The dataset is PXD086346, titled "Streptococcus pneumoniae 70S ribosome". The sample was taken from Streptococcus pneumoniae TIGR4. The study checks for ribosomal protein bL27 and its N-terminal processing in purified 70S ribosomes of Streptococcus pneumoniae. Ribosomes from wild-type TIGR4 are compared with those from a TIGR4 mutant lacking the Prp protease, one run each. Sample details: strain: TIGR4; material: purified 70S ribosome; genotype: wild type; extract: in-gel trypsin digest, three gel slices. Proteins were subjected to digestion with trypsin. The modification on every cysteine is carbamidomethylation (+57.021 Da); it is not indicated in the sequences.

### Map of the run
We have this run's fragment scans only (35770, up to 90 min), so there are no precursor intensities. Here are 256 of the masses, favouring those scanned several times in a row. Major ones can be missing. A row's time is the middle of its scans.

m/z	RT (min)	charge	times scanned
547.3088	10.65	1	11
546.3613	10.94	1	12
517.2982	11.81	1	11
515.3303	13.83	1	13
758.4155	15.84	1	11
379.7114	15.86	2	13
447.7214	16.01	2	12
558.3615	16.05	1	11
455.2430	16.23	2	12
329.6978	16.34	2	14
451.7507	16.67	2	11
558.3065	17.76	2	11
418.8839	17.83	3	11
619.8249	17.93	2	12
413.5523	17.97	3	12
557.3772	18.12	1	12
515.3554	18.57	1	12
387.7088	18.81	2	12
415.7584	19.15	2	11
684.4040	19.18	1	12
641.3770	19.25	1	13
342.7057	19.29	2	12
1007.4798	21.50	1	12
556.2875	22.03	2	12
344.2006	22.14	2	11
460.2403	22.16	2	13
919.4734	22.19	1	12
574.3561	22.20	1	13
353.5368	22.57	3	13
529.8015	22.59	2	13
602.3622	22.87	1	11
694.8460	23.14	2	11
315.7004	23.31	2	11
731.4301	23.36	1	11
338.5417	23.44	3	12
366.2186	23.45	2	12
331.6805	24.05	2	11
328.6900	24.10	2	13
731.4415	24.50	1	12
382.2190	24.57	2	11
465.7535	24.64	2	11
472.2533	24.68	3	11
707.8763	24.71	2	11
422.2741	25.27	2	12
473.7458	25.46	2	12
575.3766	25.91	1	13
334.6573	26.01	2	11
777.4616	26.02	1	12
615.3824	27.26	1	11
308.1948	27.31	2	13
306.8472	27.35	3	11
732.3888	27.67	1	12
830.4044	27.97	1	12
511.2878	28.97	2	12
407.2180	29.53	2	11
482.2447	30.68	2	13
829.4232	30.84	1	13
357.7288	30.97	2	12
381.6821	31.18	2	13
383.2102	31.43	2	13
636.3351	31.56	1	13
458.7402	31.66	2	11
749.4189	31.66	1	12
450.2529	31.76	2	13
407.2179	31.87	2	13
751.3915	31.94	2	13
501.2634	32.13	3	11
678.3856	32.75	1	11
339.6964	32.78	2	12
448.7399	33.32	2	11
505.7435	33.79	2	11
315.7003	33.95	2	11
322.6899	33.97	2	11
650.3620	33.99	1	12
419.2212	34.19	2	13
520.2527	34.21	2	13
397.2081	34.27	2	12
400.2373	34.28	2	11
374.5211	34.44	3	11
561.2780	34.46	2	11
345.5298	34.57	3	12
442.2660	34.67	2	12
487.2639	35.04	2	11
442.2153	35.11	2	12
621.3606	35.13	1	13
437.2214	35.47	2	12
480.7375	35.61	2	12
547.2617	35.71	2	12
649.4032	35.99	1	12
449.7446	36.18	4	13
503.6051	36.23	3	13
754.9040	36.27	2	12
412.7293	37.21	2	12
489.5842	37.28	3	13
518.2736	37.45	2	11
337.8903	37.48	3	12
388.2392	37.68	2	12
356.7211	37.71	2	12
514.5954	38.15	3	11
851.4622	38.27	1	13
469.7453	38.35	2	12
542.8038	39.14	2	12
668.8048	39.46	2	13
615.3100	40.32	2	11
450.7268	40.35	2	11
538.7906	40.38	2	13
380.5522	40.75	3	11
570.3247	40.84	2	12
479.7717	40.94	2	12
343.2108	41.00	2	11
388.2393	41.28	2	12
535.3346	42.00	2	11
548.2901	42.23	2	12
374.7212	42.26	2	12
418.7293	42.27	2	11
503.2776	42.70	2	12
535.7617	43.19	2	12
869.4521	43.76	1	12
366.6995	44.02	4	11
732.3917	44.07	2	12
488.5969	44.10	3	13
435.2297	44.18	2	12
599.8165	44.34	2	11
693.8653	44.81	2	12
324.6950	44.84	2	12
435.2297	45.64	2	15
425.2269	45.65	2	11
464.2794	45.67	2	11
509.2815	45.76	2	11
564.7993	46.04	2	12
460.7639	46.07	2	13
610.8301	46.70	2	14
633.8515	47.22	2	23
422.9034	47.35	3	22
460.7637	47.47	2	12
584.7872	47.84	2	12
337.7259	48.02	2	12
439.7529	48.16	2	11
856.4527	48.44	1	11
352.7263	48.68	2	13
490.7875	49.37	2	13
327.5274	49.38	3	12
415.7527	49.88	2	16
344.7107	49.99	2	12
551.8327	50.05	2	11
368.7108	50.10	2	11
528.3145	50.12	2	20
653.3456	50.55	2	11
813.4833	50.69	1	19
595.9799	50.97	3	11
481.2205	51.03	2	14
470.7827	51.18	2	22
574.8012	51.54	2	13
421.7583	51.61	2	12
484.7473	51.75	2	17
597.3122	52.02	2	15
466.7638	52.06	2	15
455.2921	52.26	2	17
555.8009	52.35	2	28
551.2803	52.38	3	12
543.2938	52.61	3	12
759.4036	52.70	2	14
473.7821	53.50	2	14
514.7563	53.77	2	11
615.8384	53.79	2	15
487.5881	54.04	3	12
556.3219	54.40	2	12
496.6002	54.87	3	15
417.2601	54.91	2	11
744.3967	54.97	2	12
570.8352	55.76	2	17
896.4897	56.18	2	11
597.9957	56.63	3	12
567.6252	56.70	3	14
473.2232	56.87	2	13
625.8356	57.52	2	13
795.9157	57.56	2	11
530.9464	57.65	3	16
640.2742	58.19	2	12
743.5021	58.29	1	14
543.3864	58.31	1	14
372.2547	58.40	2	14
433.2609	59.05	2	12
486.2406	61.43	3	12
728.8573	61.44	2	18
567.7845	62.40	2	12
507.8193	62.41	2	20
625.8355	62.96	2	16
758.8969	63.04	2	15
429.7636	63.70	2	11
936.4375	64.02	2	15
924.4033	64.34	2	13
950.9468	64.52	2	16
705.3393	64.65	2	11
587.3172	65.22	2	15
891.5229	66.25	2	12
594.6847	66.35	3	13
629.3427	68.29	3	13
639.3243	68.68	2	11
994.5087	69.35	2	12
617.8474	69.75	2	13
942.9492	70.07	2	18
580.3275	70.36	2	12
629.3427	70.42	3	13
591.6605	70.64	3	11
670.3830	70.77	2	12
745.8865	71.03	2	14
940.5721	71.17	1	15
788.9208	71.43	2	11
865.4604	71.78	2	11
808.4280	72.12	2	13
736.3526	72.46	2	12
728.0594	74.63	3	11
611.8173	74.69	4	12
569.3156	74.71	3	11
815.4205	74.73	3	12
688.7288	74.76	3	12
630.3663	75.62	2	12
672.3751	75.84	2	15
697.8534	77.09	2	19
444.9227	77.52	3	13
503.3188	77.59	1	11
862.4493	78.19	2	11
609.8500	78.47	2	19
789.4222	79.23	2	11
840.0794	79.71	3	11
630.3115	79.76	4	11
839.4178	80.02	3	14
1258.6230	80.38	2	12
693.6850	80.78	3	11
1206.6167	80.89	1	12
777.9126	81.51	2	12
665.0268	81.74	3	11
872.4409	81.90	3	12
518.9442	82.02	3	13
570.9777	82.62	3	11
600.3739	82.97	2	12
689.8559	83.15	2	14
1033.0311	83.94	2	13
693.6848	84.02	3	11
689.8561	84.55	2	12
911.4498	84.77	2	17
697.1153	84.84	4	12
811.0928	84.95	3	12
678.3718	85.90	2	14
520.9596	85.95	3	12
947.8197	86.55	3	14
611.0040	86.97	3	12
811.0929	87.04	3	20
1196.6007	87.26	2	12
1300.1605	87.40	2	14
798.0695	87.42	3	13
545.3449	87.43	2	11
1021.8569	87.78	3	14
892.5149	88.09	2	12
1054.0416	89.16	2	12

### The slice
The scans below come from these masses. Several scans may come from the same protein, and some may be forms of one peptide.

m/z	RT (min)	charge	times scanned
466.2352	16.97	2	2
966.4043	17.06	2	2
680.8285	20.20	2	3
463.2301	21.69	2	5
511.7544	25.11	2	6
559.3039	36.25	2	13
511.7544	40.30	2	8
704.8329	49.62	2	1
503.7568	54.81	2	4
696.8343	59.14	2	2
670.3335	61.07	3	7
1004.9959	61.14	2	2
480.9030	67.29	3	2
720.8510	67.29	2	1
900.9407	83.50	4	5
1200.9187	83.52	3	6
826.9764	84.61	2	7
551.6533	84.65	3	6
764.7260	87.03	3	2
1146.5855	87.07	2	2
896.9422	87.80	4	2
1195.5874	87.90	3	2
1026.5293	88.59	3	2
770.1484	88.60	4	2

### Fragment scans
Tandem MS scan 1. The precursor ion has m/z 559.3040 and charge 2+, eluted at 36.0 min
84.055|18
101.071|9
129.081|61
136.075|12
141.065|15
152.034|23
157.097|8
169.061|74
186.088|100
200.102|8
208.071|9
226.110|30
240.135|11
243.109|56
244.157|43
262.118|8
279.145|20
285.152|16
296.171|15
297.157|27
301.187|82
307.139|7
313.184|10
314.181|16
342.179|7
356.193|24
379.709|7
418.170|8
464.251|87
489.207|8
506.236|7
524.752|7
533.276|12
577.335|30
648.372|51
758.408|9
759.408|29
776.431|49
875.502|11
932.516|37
Putative peptide: GQGVQAIYGPK
Reliability: 0.99
Source protein: PTS system glucose-specific EIICBA component (exp5, P35595)
Annotation: 101.071: imm Q | 136.075: imm Y | 157.097: int(GV) | 169.061: b2-NH3 | 186.088: b2 | 200.102: int(QA) | 243.109: b3 | 301.187: y3 | 314.181: a4 | 342.179: b4 | 356.193: int(GVQA) | 464.251: y4 | 577.335: y5 | 648.372: y6 | 759.408: y7-NH3 | 776.431: y7 | 875.502: y8 | 932.516: y9

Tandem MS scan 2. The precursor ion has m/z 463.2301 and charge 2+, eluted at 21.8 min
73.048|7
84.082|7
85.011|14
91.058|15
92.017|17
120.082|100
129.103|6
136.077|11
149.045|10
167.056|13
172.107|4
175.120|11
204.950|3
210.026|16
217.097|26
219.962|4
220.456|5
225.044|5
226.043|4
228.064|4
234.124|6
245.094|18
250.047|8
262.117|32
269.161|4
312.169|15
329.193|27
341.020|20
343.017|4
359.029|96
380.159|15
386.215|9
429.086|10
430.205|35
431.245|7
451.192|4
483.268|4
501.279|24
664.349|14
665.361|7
Putative peptide: FNYATPGR
Reliability: 0.98
Source protein: PTS system glucose-specific EIICBA component (exp5, P35595)
Annotation: 120.082: imm F | 136.077: imm Y | 175.120: y1 | 234.124: a2 | 245.094: b2-NH3 | 262.117: b2 | 312.169: y3-NH3 | 329.193: y3 | 483.268: y5-H2O | 501.279: y5 | 664.349: y6

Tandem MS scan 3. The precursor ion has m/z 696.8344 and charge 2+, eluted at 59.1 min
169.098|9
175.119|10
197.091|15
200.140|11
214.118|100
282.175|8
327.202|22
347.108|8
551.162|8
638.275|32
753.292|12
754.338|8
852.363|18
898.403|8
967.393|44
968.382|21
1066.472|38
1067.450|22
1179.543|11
Putative peptide: VNIVDVDACMTR
Reliability: 0.99
Source protein: PTS system glucose-specific EIICBA component (exp5, P35595)
Annotation: 175.119: y1 | 197.091: b2-NH3 | 214.118: b2 | 327.202: b3 | 638.275: y5 | 753.292: y6 | 852.363: y7 | 967.393: y8 | 1066.472: y9 | 1179.543: y10

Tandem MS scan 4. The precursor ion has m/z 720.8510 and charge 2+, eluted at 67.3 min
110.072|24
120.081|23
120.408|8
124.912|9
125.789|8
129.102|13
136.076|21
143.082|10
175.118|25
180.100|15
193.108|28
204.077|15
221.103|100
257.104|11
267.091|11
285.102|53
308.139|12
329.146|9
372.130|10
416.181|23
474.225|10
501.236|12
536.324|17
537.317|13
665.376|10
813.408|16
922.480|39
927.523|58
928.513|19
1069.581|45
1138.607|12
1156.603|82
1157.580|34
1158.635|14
Putative peptide: M[+15.9949]HSFGSIEFLTR
Reliability: 0.90
Source protein: PTS system glucose-specific EIICBA component (exp5, P35595)
Annotation: 110.072: imm H | 120.081: imm F | 175.118: y1 | 221.103: b2-CH4SO | 257.104: a2 | 267.091: b2-H2O | 285.102: b2 | 372.130: b3 | 536.324: y4 | 1069.581: y9 | 1138.607: y10-H2O | 1156.603: y10

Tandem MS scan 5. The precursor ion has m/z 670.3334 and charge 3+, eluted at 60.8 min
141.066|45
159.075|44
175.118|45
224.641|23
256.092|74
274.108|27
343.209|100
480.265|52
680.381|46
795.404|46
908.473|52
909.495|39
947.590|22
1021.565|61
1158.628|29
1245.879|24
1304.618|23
Putative peptide: GTDASQYQHLLDTVHPAR
Reliability: 0.99
Source protein: PTS system glucose-specific EIICBA component (exp5, P35595)
Annotation: 141.066: b2-H2O | 159.075: b2 | 175.118: y1 | 256.092: b3-H2O | 343.209: y3 | 480.265: y4 | 680.381: y6 | 795.404: y7 | 908.473: y8 | 1021.565: y9 | 1158.628: y10

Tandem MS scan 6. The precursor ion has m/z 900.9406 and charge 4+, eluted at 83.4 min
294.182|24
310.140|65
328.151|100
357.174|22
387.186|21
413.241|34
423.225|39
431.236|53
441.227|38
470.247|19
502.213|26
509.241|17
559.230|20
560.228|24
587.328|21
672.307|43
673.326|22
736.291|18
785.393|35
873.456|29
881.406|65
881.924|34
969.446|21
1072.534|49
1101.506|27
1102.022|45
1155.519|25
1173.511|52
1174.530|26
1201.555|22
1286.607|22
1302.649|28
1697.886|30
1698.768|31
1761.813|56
Putative peptide: SDIQDILDSGEIIPETLPSQM[+15.9949]TEAQQNTVHFK
Reliability: 0.90
Source protein: PTS system glucose-specific EIICBA component (exp5, P35595)
Annotation: 294.182: y2 | 357.174: int(DIQ) | 387.186: int(SGEI) | 431.236: y3 | 441.227: int(IPET) | 559.230: b5 | 672.307: b6 | 785.393: b7 | 873.456: y7 | 881.406: y15 2+ | 969.446: b9-H2O | 1072.534: y9 | 1101.506: y19 2+ | 1155.519: b11-H2O | 1173.511: b11 | 1286.607: b12 | 1302.649: y11 | 1761.813: y15

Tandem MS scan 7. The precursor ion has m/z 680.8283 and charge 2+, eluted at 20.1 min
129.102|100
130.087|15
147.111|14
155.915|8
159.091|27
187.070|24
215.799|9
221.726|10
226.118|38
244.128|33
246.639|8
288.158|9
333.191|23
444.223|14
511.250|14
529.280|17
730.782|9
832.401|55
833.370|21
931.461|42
Putative peptide: DADKVGNAEQWK
Reliability: 0.90
Source protein: PTS system glucose-specific EIICBA component (exp5, P35595)
Annotation: 129.102: y1-H2O | 130.087: y1-NH3 | 147.111: y1 | 159.091: imm W | 187.070: b2 | 244.128: int(DK) | 333.191: y2 | 444.223: y3-NH3 | 511.250: b5-H2O | 832.401: y7 | 931.461: y8

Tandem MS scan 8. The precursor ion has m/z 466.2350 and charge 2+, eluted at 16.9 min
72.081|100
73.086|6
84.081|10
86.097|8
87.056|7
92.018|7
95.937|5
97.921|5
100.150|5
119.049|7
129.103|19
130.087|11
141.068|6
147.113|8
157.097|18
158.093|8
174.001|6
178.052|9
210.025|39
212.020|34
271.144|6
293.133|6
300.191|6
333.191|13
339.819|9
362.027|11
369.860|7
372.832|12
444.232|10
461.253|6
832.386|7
Relative to scan 7, this peptide measures about 429.19 Da lighter. The peaks in common include that scan's y1, y2 and y7.
Putative peptide: VGNAEQWK
Reliability: 0.99
Source protein: PTS system glucose-specific EIICBA component (exp5, P35595)
Annotation: 72.081: imm V | 73.086: imm V M+1 | 84.081: imm K-NH3 | 87.056: imm N | 129.103: a2 | 130.087: y1-NH3 | 147.113: y1 | 157.097: b2 | 271.144: b3 | 333.191: y2 | 444.232: y3-NH3 | 461.253: y3 | 832.386: y7

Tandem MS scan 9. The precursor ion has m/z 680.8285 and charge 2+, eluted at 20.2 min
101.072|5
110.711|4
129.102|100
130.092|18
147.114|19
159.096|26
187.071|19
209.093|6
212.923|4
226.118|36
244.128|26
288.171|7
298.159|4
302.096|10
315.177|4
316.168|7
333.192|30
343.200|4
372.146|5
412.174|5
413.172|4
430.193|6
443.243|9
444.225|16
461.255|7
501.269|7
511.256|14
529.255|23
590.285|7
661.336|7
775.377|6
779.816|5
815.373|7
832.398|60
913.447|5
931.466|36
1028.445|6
Same precursor as scan 7 and at about the same time. Recurring here: scan 7's b2, y1, y2, y7 and y8.
Putative peptide: DADKVGNAEQWK
Reliability: 0.99
Source protein: PTS system glucose-specific EIICBA component (exp5, P35595)
Annotation: 101.072: imm Q | 129.102: y1-H2O | 147.114: y1 | 187.071: b2 | 244.128: int(DK) | 302.096: b3 | 316.168: y2-NH3 | 333.192: y2 | 343.200: int(DKV) | 412.174: b4-H2O | 413.172: b4-NH3 | 430.193: b4 | 443.243: y3-H2O | 444.225: y3-NH3 | 461.255: y3 | 501.269: a5 | 511.256: b5-H2O | 529.255: b5 | 590.285: y4 | 661.336: y5 | 775.377: y6 | 815.373: y7-NH3 | 832.398: y7 | 913.447: y8-H2O | 931.466: y8 | 1028.445: b10

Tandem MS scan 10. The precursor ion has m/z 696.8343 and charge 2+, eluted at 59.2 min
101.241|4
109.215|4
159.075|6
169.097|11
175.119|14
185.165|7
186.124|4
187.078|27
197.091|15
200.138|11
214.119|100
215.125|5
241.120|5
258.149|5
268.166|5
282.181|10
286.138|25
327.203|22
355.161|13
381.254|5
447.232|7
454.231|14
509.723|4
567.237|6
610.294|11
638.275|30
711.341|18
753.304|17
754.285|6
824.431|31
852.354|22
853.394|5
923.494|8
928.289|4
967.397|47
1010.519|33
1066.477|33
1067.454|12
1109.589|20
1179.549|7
Same precursor as scan 3 and at about the same time. Shared peaks include scan 3's b2, b3, y1, y5, y6, y8 and y10.
Putative peptide: VNIVDVDACMTR
Reliability: 0.99
Source protein: PTS system glucose-specific EIICBA component (exp5, P35595)
Annotation: 175.119: y1 | 186.124: a2 | 197.091: b2-NH3 | 214.119: b2 | 286.138: int(VDA) | 327.203: b3 | 567.237: y4 | 638.275: y5 | 753.304: y6 | 967.397: y8 | 1179.549: y10

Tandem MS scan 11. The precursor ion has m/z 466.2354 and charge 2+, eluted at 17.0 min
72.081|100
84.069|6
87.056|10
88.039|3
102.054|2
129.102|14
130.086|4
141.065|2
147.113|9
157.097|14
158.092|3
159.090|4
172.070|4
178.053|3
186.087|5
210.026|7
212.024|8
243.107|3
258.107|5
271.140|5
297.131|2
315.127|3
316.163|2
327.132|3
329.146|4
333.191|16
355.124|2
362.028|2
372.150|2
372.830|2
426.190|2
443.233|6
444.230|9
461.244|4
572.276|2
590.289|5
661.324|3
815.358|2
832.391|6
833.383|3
Same precursor as scan 8 and at about the same time. Shared peaks include that scan's b2, b3, y1, y2, y3 and y7.
Putative peptide: VGNAEQWK
Reliability: 0.99
Source protein: PTS system glucose-specific EIICBA component (exp5, P35595)
Annotation: 72.081: imm V | 87.056: imm N | 102.054: imm E | 129.102: a2 | 130.086: y1-NH3 | 147.113: y1 | 157.097: b2 | 158.092: int(NA-CO) | 159.090: imm W | 172.070: int(GN) | 186.087: int(NA) | 243.107: int(GNA) | 258.107: int(EQ) | 271.140: b3 | 315.127: int(NAE) | 316.163: y2-NH3 | 329.146: int(AEQ) | 333.191: y2 | 372.150: int(GNAE) | 444.230: y3-NH3 | 461.244: y3 | 572.276: y4-H2O | 590.289: y4 | 661.324: y5 | 815.358: y7-NH3 | 832.391: y7

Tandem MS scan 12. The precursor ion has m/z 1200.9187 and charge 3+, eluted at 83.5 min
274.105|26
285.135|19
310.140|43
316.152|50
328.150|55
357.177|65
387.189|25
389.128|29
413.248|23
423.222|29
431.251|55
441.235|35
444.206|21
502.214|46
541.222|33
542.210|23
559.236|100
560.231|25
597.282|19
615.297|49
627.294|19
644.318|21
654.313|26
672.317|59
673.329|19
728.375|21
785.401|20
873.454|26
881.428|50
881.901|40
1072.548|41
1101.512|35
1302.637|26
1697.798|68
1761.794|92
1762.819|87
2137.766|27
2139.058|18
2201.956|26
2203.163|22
Same neutral mass as scan 6, in a different charge state and at about the same time. Recurring here: scan 6's b5, b6, b7, y7, y9, y11 and y19 2+.
Putative peptide: SDIQDILDSGEIIPETLPSQM[+15.9949]TEAQQNTVHFK
Reliability: 0.90
Source protein: PTS system glucose-specific EIICBA component (exp5, P35595)
Annotation: 274.105: int(SGE) | 285.135: int(HF) | 310.140: int(PET-H2O) | 316.152: b3 | 328.150: int(PET) | 357.177: int(DIQ) | 387.189: int(SGEI) | 389.128: int(DSGE) | 441.235: int(IPET) | 444.206: b4 | 541.222: b5-H2O | 542.210: b5-NH3 | 559.236: b5 | 644.318: a6 | 654.313: b6-H2O | 672.317: b6 | 728.375: y6-NH3 | 785.401: b7 | 873.454: y7 | 1072.548: y9 | 1101.512: y19 2+ | 1302.637: y11

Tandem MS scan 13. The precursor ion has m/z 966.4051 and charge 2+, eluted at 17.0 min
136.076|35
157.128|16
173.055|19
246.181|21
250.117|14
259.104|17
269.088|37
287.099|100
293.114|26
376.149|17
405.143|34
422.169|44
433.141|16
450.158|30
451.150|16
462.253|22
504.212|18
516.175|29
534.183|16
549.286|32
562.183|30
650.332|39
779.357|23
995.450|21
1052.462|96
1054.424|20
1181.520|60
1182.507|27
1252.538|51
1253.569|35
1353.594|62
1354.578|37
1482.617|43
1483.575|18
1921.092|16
Putative peptide: N[+0.9840]GNYETAEGSEETSSEVK
Reliability: 0.85
Other candidates: NGN[+0.9840]YETAEGSEETSSEVK (0.05)
These differ only in where the modification sits.
Source protein: PTS system glucose-specific EIICBA component (exp5, P35595)
Annotation for the leading candidate: 136.076: imm Y | 173.055: b2 | 246.181: y2 | 259.104: a3 | 269.088: b3-H2O | 287.099: b3 | 293.114: int(YE) | 433.141: b4-NH3 | 450.158: b4 | 462.253: y4 | 549.286: y5 | 562.183: b5-NH3 | 650.332: y6 | 995.450: y9 | 1052.462: y10 | 1181.520: y11 | 1252.538: y12 | 1353.594: y13 | 1482.617: y14

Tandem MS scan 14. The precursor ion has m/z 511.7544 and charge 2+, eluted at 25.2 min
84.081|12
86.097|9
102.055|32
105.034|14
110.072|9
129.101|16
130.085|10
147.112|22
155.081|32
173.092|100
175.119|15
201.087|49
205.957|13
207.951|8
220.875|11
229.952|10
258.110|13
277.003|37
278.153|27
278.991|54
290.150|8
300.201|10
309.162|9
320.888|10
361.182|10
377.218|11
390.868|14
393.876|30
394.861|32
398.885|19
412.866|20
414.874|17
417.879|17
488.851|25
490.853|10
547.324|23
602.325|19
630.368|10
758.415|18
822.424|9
Putative peptide: AEGAM[+15.9949]GLVMK
Reliability: 0.99
Source protein: PTS system glucose-specific EIICBA component (exp5, P35595)
Annotation: 84.081: imm K-NH3 | 86.097: imm L/I | 102.055: imm E | 129.101: y1-H2O | 130.085: y1-NH3 | 147.112: y1 | 173.092: a2 | 201.087: b2 | 258.110: b3 | 278.153: y2 | 377.218: y3 | 547.324: y5 | 822.424: y8

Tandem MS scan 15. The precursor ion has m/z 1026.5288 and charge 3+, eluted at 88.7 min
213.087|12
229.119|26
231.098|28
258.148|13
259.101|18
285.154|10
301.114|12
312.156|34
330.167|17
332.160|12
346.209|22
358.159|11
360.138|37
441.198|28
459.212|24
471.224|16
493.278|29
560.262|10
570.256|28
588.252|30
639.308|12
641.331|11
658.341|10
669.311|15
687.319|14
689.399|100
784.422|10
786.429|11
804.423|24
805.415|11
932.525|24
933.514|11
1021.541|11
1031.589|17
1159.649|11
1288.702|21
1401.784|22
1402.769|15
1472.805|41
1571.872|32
Putative peptide: DLTEEVYSVADGQVVALEQVKDPVFAQK
Reliability: 0.99
Source protein: PTS system glucose-specific EIICBA component (exp5, P35595)
Annotation: 213.087: int(DP) | 229.119: b2 | 231.098: int(TE) | 258.148: y2-NH3 | 285.154: int(GQV) | 301.114: int(DGQ) | 312.156: b3-H2O | 330.167: b3 | 346.209: y3 | 358.159: int(EEV) | 360.138: int(TEE) | 441.198: b4-H2O | 459.212: b4 | 493.278: y4 | 588.252: b5 | 669.311: b6-H2O | 687.319: b6 | 689.399: y6 | 804.423: y7 | 932.525: y8 | 1021.541: y19 2+ | 1031.589: y9 | 1159.649: y10 | 1288.702: y11 | 1401.784: y12 | 1472.805: y13 | 1571.872: y14

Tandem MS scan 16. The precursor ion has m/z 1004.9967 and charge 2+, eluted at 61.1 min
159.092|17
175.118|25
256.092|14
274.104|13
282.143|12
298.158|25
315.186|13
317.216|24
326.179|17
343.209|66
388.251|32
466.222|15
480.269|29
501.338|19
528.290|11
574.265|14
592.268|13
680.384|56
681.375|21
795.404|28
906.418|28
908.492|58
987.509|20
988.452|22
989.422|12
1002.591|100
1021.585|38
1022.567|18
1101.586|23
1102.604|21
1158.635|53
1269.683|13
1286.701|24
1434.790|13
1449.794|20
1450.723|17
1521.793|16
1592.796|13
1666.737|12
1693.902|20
Same neutral mass as scan 5, at another charge and at about the same time. The peaks in common include scan 5's y1, y3, y4, y6, y7, y8, y9 and y10.
Putative peptide: GTDASQYQHLLDTVHPAR
Reliability: 0.99
Source protein: PTS system glucose-specific EIICBA component (exp5, P35595)
Annotation: 175.118: y1 | 256.092: b3-H2O | 274.104: b3 | 326.179: y3-NH3 | 343.209: y3 | 480.269: y4 | 680.384: y6 | 795.404: y7 | 908.492: y8 | 1021.585: y9 | 1158.635: y10 | 1269.683: y11-NH3 | 1286.701: y11

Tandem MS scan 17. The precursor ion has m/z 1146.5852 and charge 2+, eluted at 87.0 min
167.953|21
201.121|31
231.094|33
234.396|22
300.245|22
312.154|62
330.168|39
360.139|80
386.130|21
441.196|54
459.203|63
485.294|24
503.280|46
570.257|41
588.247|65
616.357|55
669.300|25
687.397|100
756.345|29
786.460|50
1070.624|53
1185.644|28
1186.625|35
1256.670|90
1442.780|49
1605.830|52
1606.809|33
Relative to scan 15, the neutral mass is about 785.41 Da lighter. The peaks in common include that scan's b3, b4 and b5. Moved by the same mass: that scan's y11 to 503.280 (y4 here), y13 to 687.397 (y6 here), y14 to 786.460 (y7 here).
Putative peptide: DLTEEVYSVADGQVVALEQVK
Reliability: 0.99
Source protein: PTS system glucose-specific EIICBA component (exp5, P35595)
Annotation: 201.121: a2 | 231.094: int(TE) | 312.154: b3-H2O | 330.168: b3 | 360.139: int(TEE) | 441.196: b4-H2O | 459.203: b4 | 503.280: y4 | 588.247: b5 | 616.357: y5 | 669.300: b6-H2O | 687.397: y6 | 786.460: y7 | 1070.624: y10 | 1185.644: y11 | 1256.670: y12 | 1442.780: y14 | 1605.830: y15

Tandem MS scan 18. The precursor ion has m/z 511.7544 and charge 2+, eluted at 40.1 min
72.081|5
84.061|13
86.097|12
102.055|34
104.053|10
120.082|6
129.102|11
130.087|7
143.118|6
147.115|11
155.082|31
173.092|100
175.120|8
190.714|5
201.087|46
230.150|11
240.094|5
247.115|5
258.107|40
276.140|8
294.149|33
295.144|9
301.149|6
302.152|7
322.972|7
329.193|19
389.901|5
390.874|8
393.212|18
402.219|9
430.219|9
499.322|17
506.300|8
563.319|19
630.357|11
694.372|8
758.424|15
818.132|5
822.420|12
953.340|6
Same precursor as scan 14, but 15 min later. A modification may sit on another residue here, which would move the fragments between the two sites. Shared peaks include that scan's b2, b3, y1 and y8.
Putative peptide: AEGAMGLVM[+15.9949]K
Reliability: 0.99
Source protein: PTS system glucose-specific EIICBA component (exp5, P35595)
Annotation: 72.081: imm V | 86.097: imm L/I | 102.055: imm E | 104.053: imm M | 129.102: y1-H2O | 130.087: y1-NH3 | 147.115: y1 | 173.092: a2 | 201.087: b2 | 230.150: y2-CH4SO | 240.094: b3-H2O | 258.107: b3 | 276.140: y2-H2O | 294.149: y2 | 302.152: int(MGL) | 393.212: y3 | 499.322: y5-CH4SO | 506.300: y4 | 563.319: y5 | 694.372: y6 | 758.424: y8-CH4SO | 822.420: y8

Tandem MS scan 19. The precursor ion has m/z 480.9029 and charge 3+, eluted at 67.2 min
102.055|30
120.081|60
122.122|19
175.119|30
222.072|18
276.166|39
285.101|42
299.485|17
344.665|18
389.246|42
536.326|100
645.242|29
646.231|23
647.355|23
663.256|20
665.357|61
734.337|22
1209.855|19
The same neutral mass as scan 4, at another charge and at about the same time. Shared peaks include scan 4's b2, y1 and y4.
Putative peptide: M[+15.9949]HSFGSIEFLTR
Reliability: 0.99
Source protein: PTS system glucose-specific EIICBA component (exp5, P35595)
Annotation: 102.055: imm E | 120.081: imm F | 175.119: y1 | 276.166: y2 | 285.101: b2 | 389.246: y3 | 536.326: y4 | 645.242: b6-H2O | 647.355: y5-H2O | 663.256: b6 | 665.357: y5

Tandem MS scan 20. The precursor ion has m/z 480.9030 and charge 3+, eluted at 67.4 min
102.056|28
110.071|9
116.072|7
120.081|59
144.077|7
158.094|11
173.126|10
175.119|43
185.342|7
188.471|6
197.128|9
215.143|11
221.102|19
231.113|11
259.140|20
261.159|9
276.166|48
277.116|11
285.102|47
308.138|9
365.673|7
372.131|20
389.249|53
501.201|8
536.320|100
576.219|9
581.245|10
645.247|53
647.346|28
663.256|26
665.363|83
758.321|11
The same neutral mass as scan 4, at another charge and at about the same time. Shared peaks include scan 4's b2, b3, y1 and y4.
Putative peptide: M[+15.9949]HSFGSIEFLTR
Reliability: 0.99
Source protein: PTS system glucose-specific EIICBA component (exp5, P35595)
Annotation: 102.056: imm E | 110.071: imm H | 120.081: imm F | 158.094: y1-NH3 | 175.119: y1 | 221.102: b2-CH4SO | 259.140: y2-NH3 | 261.159: int(FL) | 276.166: y2 | 277.116: int(EF) | 285.102: b2 | 308.138: b3-CH4SO | 372.131: b3 | 389.249: y3 | 536.320: y4 | 576.219: b5 | 645.247: b6-H2O | 647.346: y5-H2O | 663.256: b6 | 665.363: y5 | 758.321: b7-H2O

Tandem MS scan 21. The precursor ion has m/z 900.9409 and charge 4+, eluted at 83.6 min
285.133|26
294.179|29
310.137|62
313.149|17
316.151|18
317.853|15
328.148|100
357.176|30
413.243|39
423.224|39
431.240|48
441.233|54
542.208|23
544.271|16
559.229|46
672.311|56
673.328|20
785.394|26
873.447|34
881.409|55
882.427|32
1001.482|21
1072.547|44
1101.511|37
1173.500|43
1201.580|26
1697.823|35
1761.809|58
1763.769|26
Same neutral mass as scan 12, in a different charge state and at about the same time. Recurring here: scan 12's b3, b5, b6, b7, y7, y9 and y19 2+.
Putative peptide: SDIQDILDSGEIIPETLPSQM[+15.9949]TEAQQNTVHFK
Reliability: 0.90
Source protein: PTS system glucose-specific EIICBA component (exp5, P35595)
Annotation: 285.133: int(HF) | 294.179: y2 | 310.137: int(PET-H2O) | 313.149: int(PSQ) | 316.151: b3 | 328.148: int(PET) | 357.176: int(DIQ) | 431.240: y3 | 441.233: int(IPET) | 542.208: b5-NH3 | 559.229: b5 | 672.311: b6 | 785.394: b7 | 873.447: y7 | 881.409: y15 2+ | 882.427: b8-H2O | 1072.547: y9 | 1101.511: y19 2+ | 1173.500: b11 | 1201.580: y10 | 1761.809: y15

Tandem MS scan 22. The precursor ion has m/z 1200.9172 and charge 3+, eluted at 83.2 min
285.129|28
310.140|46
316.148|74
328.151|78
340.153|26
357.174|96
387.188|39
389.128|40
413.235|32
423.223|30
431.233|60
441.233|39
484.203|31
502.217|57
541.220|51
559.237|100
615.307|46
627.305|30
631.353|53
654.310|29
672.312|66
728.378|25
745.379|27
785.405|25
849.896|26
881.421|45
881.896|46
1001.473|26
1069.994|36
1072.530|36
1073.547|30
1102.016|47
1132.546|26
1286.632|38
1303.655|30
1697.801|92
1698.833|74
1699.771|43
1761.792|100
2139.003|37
Same neutral mass as scan 6, in a different charge state and at about the same time. The peaks in common include that scan's b5, b6, b7, b12, y3, y15 and y15 2+.
Putative peptide: SDIQDILDSGEIIPETLPSQM[+15.9949]TEAQQNTVHFK
Reliability: 0.90
Source protein: PTS system glucose-specific EIICBA component (exp5, P35595)
Annotation: 310.140: int(PET-H2O) | 316.148: b3 | 328.151: int(PET) | 357.174: int(DIQ) | 387.188: int(SGEI) | 389.128: int(DSGE) | 413.235: int(GEII) | 431.233: y3 | 441.233: int(IPET) | 541.220: b5-H2O | 559.237: b5 | 631.353: y5 | 654.310: b6-H2O | 672.312: b6 | 728.378: y6-NH3 | 785.405: b7 | 881.421: y15 2+ | 1286.632: b12 | 1761.792: y15

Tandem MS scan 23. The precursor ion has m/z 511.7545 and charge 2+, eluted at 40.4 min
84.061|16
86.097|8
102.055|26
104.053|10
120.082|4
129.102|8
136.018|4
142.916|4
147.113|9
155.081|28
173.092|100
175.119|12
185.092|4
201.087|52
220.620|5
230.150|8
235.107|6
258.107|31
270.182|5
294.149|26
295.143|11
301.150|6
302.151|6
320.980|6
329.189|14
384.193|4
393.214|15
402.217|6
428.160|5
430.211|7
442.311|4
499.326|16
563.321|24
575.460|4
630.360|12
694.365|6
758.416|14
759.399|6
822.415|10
The same precursor as scan 14, but 15 min later. A modification may sit on another residue here, which would move the fragments between the two sites. The peaks in common include scan 14's b2, b3, y1 and y8.
Putative peptide: AEGAMGLVM[+15.9949]K
Reliability: 0.99
Source protein: PTS system glucose-specific EIICBA component (exp5, P35595)
Annotation: 86.097: imm L/I | 102.055: imm E | 104.053: imm M | 129.102: y1-H2O | 147.113: y1 | 173.092: a2 | 201.087: b2 | 230.150: y2-CH4SO | 258.107: b3 | 270.182: int(GLV) | 294.149: y2 | 302.151: int(MGL) | 393.214: y3 | 499.326: y5-CH4SO | 563.321: y5 | 630.360: y6-CH4SO | 694.365: y6 | 822.415: y8

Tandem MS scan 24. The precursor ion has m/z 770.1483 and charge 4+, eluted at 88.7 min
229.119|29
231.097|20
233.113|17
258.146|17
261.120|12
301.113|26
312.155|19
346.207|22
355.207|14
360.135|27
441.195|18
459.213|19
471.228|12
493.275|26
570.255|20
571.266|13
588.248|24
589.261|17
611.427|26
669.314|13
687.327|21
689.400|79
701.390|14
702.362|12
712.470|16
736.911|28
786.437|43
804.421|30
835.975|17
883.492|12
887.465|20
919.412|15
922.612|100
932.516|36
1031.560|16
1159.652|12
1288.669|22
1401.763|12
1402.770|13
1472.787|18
The same neutral mass as scan 15, at another charge and at about the same time. Recurring here: that scan's y3, y4, y6, y7, y8, y10, y12 and y13.
Putative peptide: DLTEEVYSVADGQVVALEQVKDPVFAQK
Reliability: 0.99
Source protein: PTS system glucose-specific EIICBA component (exp5, P35595)
Annotation: 229.119: b2 | 231.097: int(TE) | 258.146: y2-NH3 | 301.113: int(DGQ) | 312.155: b3-H2O | 346.207: y3 | 441.195: b4-H2O | 459.213: b4 | 493.275: y4 | 588.248: b5 | 669.314: b6-H2O | 687.327: b6 | 689.400: y6 | 701.390: y12 2+ | 736.911: y13 2+ | 786.437: y14 2+ | 804.421: y7 | 835.975: y15 2+ | 919.412: b8-H2O | 932.516: y8 | 1159.652: y10 | 1288.669: y11 | 1401.763: y12 | 1402.770: y12 M+1 | 1472.787: y13

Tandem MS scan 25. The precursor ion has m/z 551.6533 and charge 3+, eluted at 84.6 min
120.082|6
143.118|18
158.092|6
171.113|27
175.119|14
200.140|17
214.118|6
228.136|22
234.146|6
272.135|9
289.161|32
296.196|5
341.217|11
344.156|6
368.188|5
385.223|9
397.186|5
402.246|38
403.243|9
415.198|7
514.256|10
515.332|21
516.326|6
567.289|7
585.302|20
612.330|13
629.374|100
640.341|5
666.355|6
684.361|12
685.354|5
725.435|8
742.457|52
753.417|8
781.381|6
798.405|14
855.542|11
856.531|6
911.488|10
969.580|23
Putative peptide: VAAGSQAVNIINLLGGR
Reliability: 0.99
Source protein: PTS system glucose-specific EIICBA component (exp5, P35595)
Annotation: 143.118: a2 | 158.092: y1-NH3 | 171.113: b2 | 175.119: y1 | 200.140: int(NI-CO) | 214.118: int(VN) | 228.136: int(NI) | 272.135: y3-NH3 | 289.161: y3 | 341.217: int(NII) | 344.156: int(AGSQ) | 368.188: b5-H2O | 385.223: y4-NH3 | 402.246: y4 | 514.256: b6 | 515.332: y5 | 567.289: b7-H2O | 585.302: b7 | 629.374: y6 | 666.355: b8-H2O | 684.361: b8 | 725.435: y7-NH3 | 742.457: y7 | 781.381: b9-NH3 | 798.405: b9 | 855.542: y8 | 911.488: b10 | 969.580: y9

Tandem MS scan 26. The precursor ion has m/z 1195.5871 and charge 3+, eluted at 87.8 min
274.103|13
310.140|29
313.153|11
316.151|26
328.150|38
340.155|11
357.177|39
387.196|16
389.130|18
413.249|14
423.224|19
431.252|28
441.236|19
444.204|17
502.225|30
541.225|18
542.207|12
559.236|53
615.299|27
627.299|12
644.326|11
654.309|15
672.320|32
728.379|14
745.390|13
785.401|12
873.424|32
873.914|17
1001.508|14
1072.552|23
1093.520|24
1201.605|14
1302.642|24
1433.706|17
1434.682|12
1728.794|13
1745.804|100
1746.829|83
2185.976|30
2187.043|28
Against scan 22, the neutral mass is about 15.99 Da lighter. The peaks in common include that scan's b3, b5, b6 and b7. Moved by the same mass, divided by the ion's charge: scan 22's y15 to 1745.804, y15 2+ to 873.424.
Putative peptide: SDIQDILDSGEIIPETLPSQMTEAQQNTVHFK
Reliability: 0.90
Source protein: PTS system glucose-specific EIICBA component (exp5, P35595)
Annotation: 274.103: int(SGE) | 310.140: int(PET-H2O) | 313.153: int(PSQ) | 316.151: b3 | 328.150: int(PET) | 357.177: int(DIQ) | 389.130: int(DSGE) | 441.236: int(IPET) | 444.204: b4 | 541.225: b5-H2O | 542.207: b5-NH3 | 559.236: b5 | 644.326: a6 | 654.309: b6-H2O | 672.320: b6 | 728.379: y6-NH3 | 745.390: y6 | 785.401: b7 | 873.424: y15 2+ | 1001.508: y8 | 1072.552: y9 | 1093.520: y19 2+ | 1201.605: y10 | 1302.642: y11 | 1433.706: y12 | 1728.794: y15-NH3 | 1745.804: y15

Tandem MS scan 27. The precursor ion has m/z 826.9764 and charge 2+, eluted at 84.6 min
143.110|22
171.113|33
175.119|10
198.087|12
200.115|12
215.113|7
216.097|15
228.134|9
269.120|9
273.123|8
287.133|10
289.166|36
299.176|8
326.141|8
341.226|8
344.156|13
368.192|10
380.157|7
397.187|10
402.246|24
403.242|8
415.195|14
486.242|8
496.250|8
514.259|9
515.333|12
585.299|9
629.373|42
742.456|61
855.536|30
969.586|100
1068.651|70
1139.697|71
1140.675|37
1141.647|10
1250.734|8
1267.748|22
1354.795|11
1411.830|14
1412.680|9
The same neutral mass as scan 25, at another charge and at about the same time. Recurring here: that scan's y1, y3, y4, y5, y6, y7, y8 and y9.
Putative peptide: VAAGSQAVNIINLLGGR
Reliability: 0.99
Source protein: PTS system glucose-specific EIICBA component (exp5, P35595)
Annotation: 171.113: b2 | 175.119: y1 | 198.087: int(SQ-H2O) | 215.113: y2-NH3 | 216.097: int(SQ) | 228.134: int(NI) | 287.133: int(SQA) | 289.166: y3 | 344.156: int(AGSQ) | 368.192: b5-H2O | 402.246: y4 | 496.250: b6-H2O | 514.259: b6 | 515.333: y5 | 585.299: b7 | 629.373: y6 | 742.456: y7 | 855.536: y8 | 969.586: y9 | 1068.651: y10 | 1139.697: y11 | 1250.734: y12-NH3 | 1267.748: y12 | 1354.795: y13

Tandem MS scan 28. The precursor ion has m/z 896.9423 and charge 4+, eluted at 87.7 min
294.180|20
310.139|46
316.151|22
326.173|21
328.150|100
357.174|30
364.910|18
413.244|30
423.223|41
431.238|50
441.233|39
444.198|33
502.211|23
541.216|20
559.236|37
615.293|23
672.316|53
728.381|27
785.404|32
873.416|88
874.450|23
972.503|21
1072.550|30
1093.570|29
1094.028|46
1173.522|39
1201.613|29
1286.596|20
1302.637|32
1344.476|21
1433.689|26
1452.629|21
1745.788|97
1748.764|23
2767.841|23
The same neutral mass as scan 26, in a different charge state and at about the same time. The peaks in common include that scan's b5, b6, b7, y9, y10, y11, y12 and y15 2+.
Putative peptide: SDIQDILDSGEIIPETLPSQMTEAQQNTVHFK
Reliability: 0.90
Source protein: PTS system glucose-specific EIICBA component (exp5, P35595)
Annotation: 294.180: y2 | 310.139: int(PET-H2O) | 316.151: b3 | 328.150: int(PET) | 357.174: int(DIQ) | 431.238: y3 | 441.233: int(IPET) | 541.216: b5-H2O | 559.236: b5 | 672.316: b6 | 728.381: y6-NH3 | 785.404: b7 | 873.416: y15 2+ | 1072.550: y9 | 1173.522: b11 | 1201.613: y10 | 1286.596: b12 | 1302.637: y11 | 1433.689: y12

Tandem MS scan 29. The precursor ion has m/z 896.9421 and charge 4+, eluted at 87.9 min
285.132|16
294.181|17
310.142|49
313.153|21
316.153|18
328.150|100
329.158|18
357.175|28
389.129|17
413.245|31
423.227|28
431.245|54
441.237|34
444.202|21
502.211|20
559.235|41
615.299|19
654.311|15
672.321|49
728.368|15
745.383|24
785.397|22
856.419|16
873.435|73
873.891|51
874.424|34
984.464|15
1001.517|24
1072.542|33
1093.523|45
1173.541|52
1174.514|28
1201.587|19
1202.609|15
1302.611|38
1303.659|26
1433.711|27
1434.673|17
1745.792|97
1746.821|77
The same neutral mass as scan 26, in a different charge state and at about the same time. Shared peaks include scan 26's b6, b7, y8, y9, y10, y12, y15 2+ and y19 2+.
Putative peptide: SDIQDILDSGEIIPETLPSQMTEAQQNTVHFK
Reliability: 0.90
Source protein: PTS system glucose-specific EIICBA component (exp5, P35595)
Annotation: 285.132: int(HF) | 294.181: y2 | 310.142: int(PET-H2O) | 313.153: int(PSQ) | 316.153: b3 | 328.150: int(PET) | 357.175: int(DIQ) | 389.129: int(DSGE) | 431.245: y3 | 441.237: int(IPET) | 444.202: b4 | 559.235: b5 | 654.311: b6-H2O | 672.321: b6 | 728.368: y6-NH3 | 785.397: b7 | 856.419: y7-NH3 | 873.435: y15 2+ | 1001.517: y8 | 1072.542: y9 | 1093.523: y19 2+ | 1173.541: b11 | 1201.587: y10 | 1433.711: y12

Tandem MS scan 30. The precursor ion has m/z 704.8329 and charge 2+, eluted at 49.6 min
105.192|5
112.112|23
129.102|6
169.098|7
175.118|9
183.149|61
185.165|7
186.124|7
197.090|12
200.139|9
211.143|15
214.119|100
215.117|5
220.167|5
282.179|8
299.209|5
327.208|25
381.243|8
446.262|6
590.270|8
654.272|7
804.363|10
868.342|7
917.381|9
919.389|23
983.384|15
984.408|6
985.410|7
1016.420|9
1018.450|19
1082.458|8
Relative to scan 3, this peptide measures about 16.00 Da heavier. Shared peaks include that scan's b2, b3 and y1. Moved by the same mass: scan 3's y5 to 654.272, y8 to 983.384, y9 to 1082.458.
Putative peptide: VNIVDVDACM[+15.9949]TR
Reliability: 0.90
Source protein: PTS system glucose-specific EIICBA component (exp5, P35595)
Annotation: 175.118: y1 | 186.124: a2 | 197.090: b2-NH3 | 214.119: b2 | 299.209: a3 | 327.208: b3 | 590.270: y5-CH4SO | 654.272: y5 | 804.363: y7-CH4SO | 919.389: y8-CH4SO | 983.384: y8 | 1082.458: y9

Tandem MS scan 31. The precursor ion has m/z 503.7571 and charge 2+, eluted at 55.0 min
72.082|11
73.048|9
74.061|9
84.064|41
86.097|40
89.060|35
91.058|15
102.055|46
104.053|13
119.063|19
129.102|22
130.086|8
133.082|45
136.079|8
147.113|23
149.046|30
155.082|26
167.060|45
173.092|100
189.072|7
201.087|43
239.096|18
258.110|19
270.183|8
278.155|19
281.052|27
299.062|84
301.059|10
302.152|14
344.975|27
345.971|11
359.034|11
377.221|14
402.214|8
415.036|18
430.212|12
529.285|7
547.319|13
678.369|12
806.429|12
Relative to scan 14, the neutral mass is about 15.99 Da lighter. The peaks in common include that scan's b2, b3, y1, y2 and y3. Shifted by that mass: scan 14's y8 to 806.429.
Putative peptide: AEGAMGLVMK
Reliability: 0.99
Source protein: PTS system glucose-specific EIICBA component (exp5, P35595)
Annotation: 72.082: imm V | 86.097: imm L/I | 102.055: imm E | 104.053: imm M | 129.102: y1-H2O | 130.086: y1-NH3 | 147.113: y1 | 173.092: a2 | 201.087: b2 | 258.110: b3 | 270.183: int(GLV) | 278.155: y2 | 302.152: int(MGL) | 377.221: y3 | 678.369: y6 | 806.429: y8

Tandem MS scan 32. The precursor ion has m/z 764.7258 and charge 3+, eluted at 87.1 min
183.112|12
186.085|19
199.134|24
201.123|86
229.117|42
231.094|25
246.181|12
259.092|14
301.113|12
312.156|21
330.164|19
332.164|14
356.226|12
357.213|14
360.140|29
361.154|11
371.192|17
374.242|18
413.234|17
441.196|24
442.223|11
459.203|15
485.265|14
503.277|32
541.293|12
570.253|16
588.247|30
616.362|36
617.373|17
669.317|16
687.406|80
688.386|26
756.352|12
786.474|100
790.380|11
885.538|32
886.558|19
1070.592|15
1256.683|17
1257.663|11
The same neutral mass as scan 17, at another charge and at about the same time. Shared peaks include scan 17's b3, b4, b5, y4, y5, y6, y7 and y12.
Putative peptide: DLTEEVYSVADGQVVALEQVK
Reliability: 0.99
Source protein: PTS system glucose-specific EIICBA component (exp5, P35595)
Annotation: 186.085: int(GQ) | 201.123: a2 | 229.117: b2 | 246.181: y2 | 259.092: int(EE) | 301.113: int(DGQ) | 312.156: b3-H2O | 330.164: b3 | 356.226: y3-H2O | 357.213: y3-NH3 | 360.140: int(TEE) | 371.192: int(LEQ) | 374.242: y3 | 441.196: b4-H2O | 459.203: b4 | 485.265: y4-H2O | 503.277: y4 | 588.247: b5 | 616.362: y5 | 669.317: b6-H2O | 687.406: y6 | 786.474: y7 | 885.538: y8 | 1256.683: y12

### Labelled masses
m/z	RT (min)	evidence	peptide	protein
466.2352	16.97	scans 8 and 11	VGNAEQWK	exp5
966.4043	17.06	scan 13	N[+0.9840]GNYETAEGSEETSSEVK (site uncertain)	exp5
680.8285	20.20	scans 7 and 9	DADKVGNAEQWK	exp5
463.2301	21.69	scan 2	FNYATPGR	exp5
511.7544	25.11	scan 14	AEGAM[+15.9949]GLVMK	exp5
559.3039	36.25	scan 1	GQGVQAIYGPK	exp5
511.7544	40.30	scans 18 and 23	AEGAMGLVM[+15.9949]K	exp5
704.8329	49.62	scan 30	VNIVDVDACM[+15.9949]TR	exp5
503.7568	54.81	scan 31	AEGAMGLVMK	exp5
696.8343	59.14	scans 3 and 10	VNIVDVDACMTR	exp5
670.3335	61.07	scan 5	GTDASQYQHLLDTVHPAR	exp5
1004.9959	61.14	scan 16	GTDASQYQHLLDTVHPAR	exp5
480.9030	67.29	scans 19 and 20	M[+15.9949]HSFGSIEFLTR	exp5
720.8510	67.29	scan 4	M[+15.9949]HSFGSIEFLTR	exp5
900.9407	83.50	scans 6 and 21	SDIQDILDSGEIIPETLPSQM[+15.9949]TEAQQNTVHFK	exp5
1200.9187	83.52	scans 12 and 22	SDIQDILDSGEIIPETLPSQM[+15.9949]TEAQQNTVHFK	exp5
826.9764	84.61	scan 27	VAAGSQAVNIINLLGGR	exp5
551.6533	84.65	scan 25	VAAGSQAVNIINLLGGR	exp5
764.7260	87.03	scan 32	DLTEEVYSVADGQVVALEQVK	exp5
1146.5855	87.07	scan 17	DLTEEVYSVADGQVVALEQVK	exp5
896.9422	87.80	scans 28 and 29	SDIQDILDSGEIIPETLPSQMTEAQQNTVHFK	exp5
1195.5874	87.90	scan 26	SDIQDILDSGEIIPETLPSQMTEAQQNTVHFK	exp5
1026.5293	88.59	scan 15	DLTEEVYSVADGQVVALEQVKDPVFAQK	exp5
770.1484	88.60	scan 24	DLTEEVYSVADGQVVALEQVKDPVFAQK	exp5

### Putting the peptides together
- Scans 1, 2, 3, 4, 5, 6, 7, 8, 9, 10, 11, 12, 13, 14, 15, 16, 17, 18, 19, 20, 21, 22, 23, 24, 25, 26, 27, 28, 29, 30, 31 and 32: 13 peptides of PTS system glucose-specific EIICBA component (exp5, P35595). These scans cover residues 293-310, 395-406, 444-498, 505-537 and 543-602 of its 726 residues.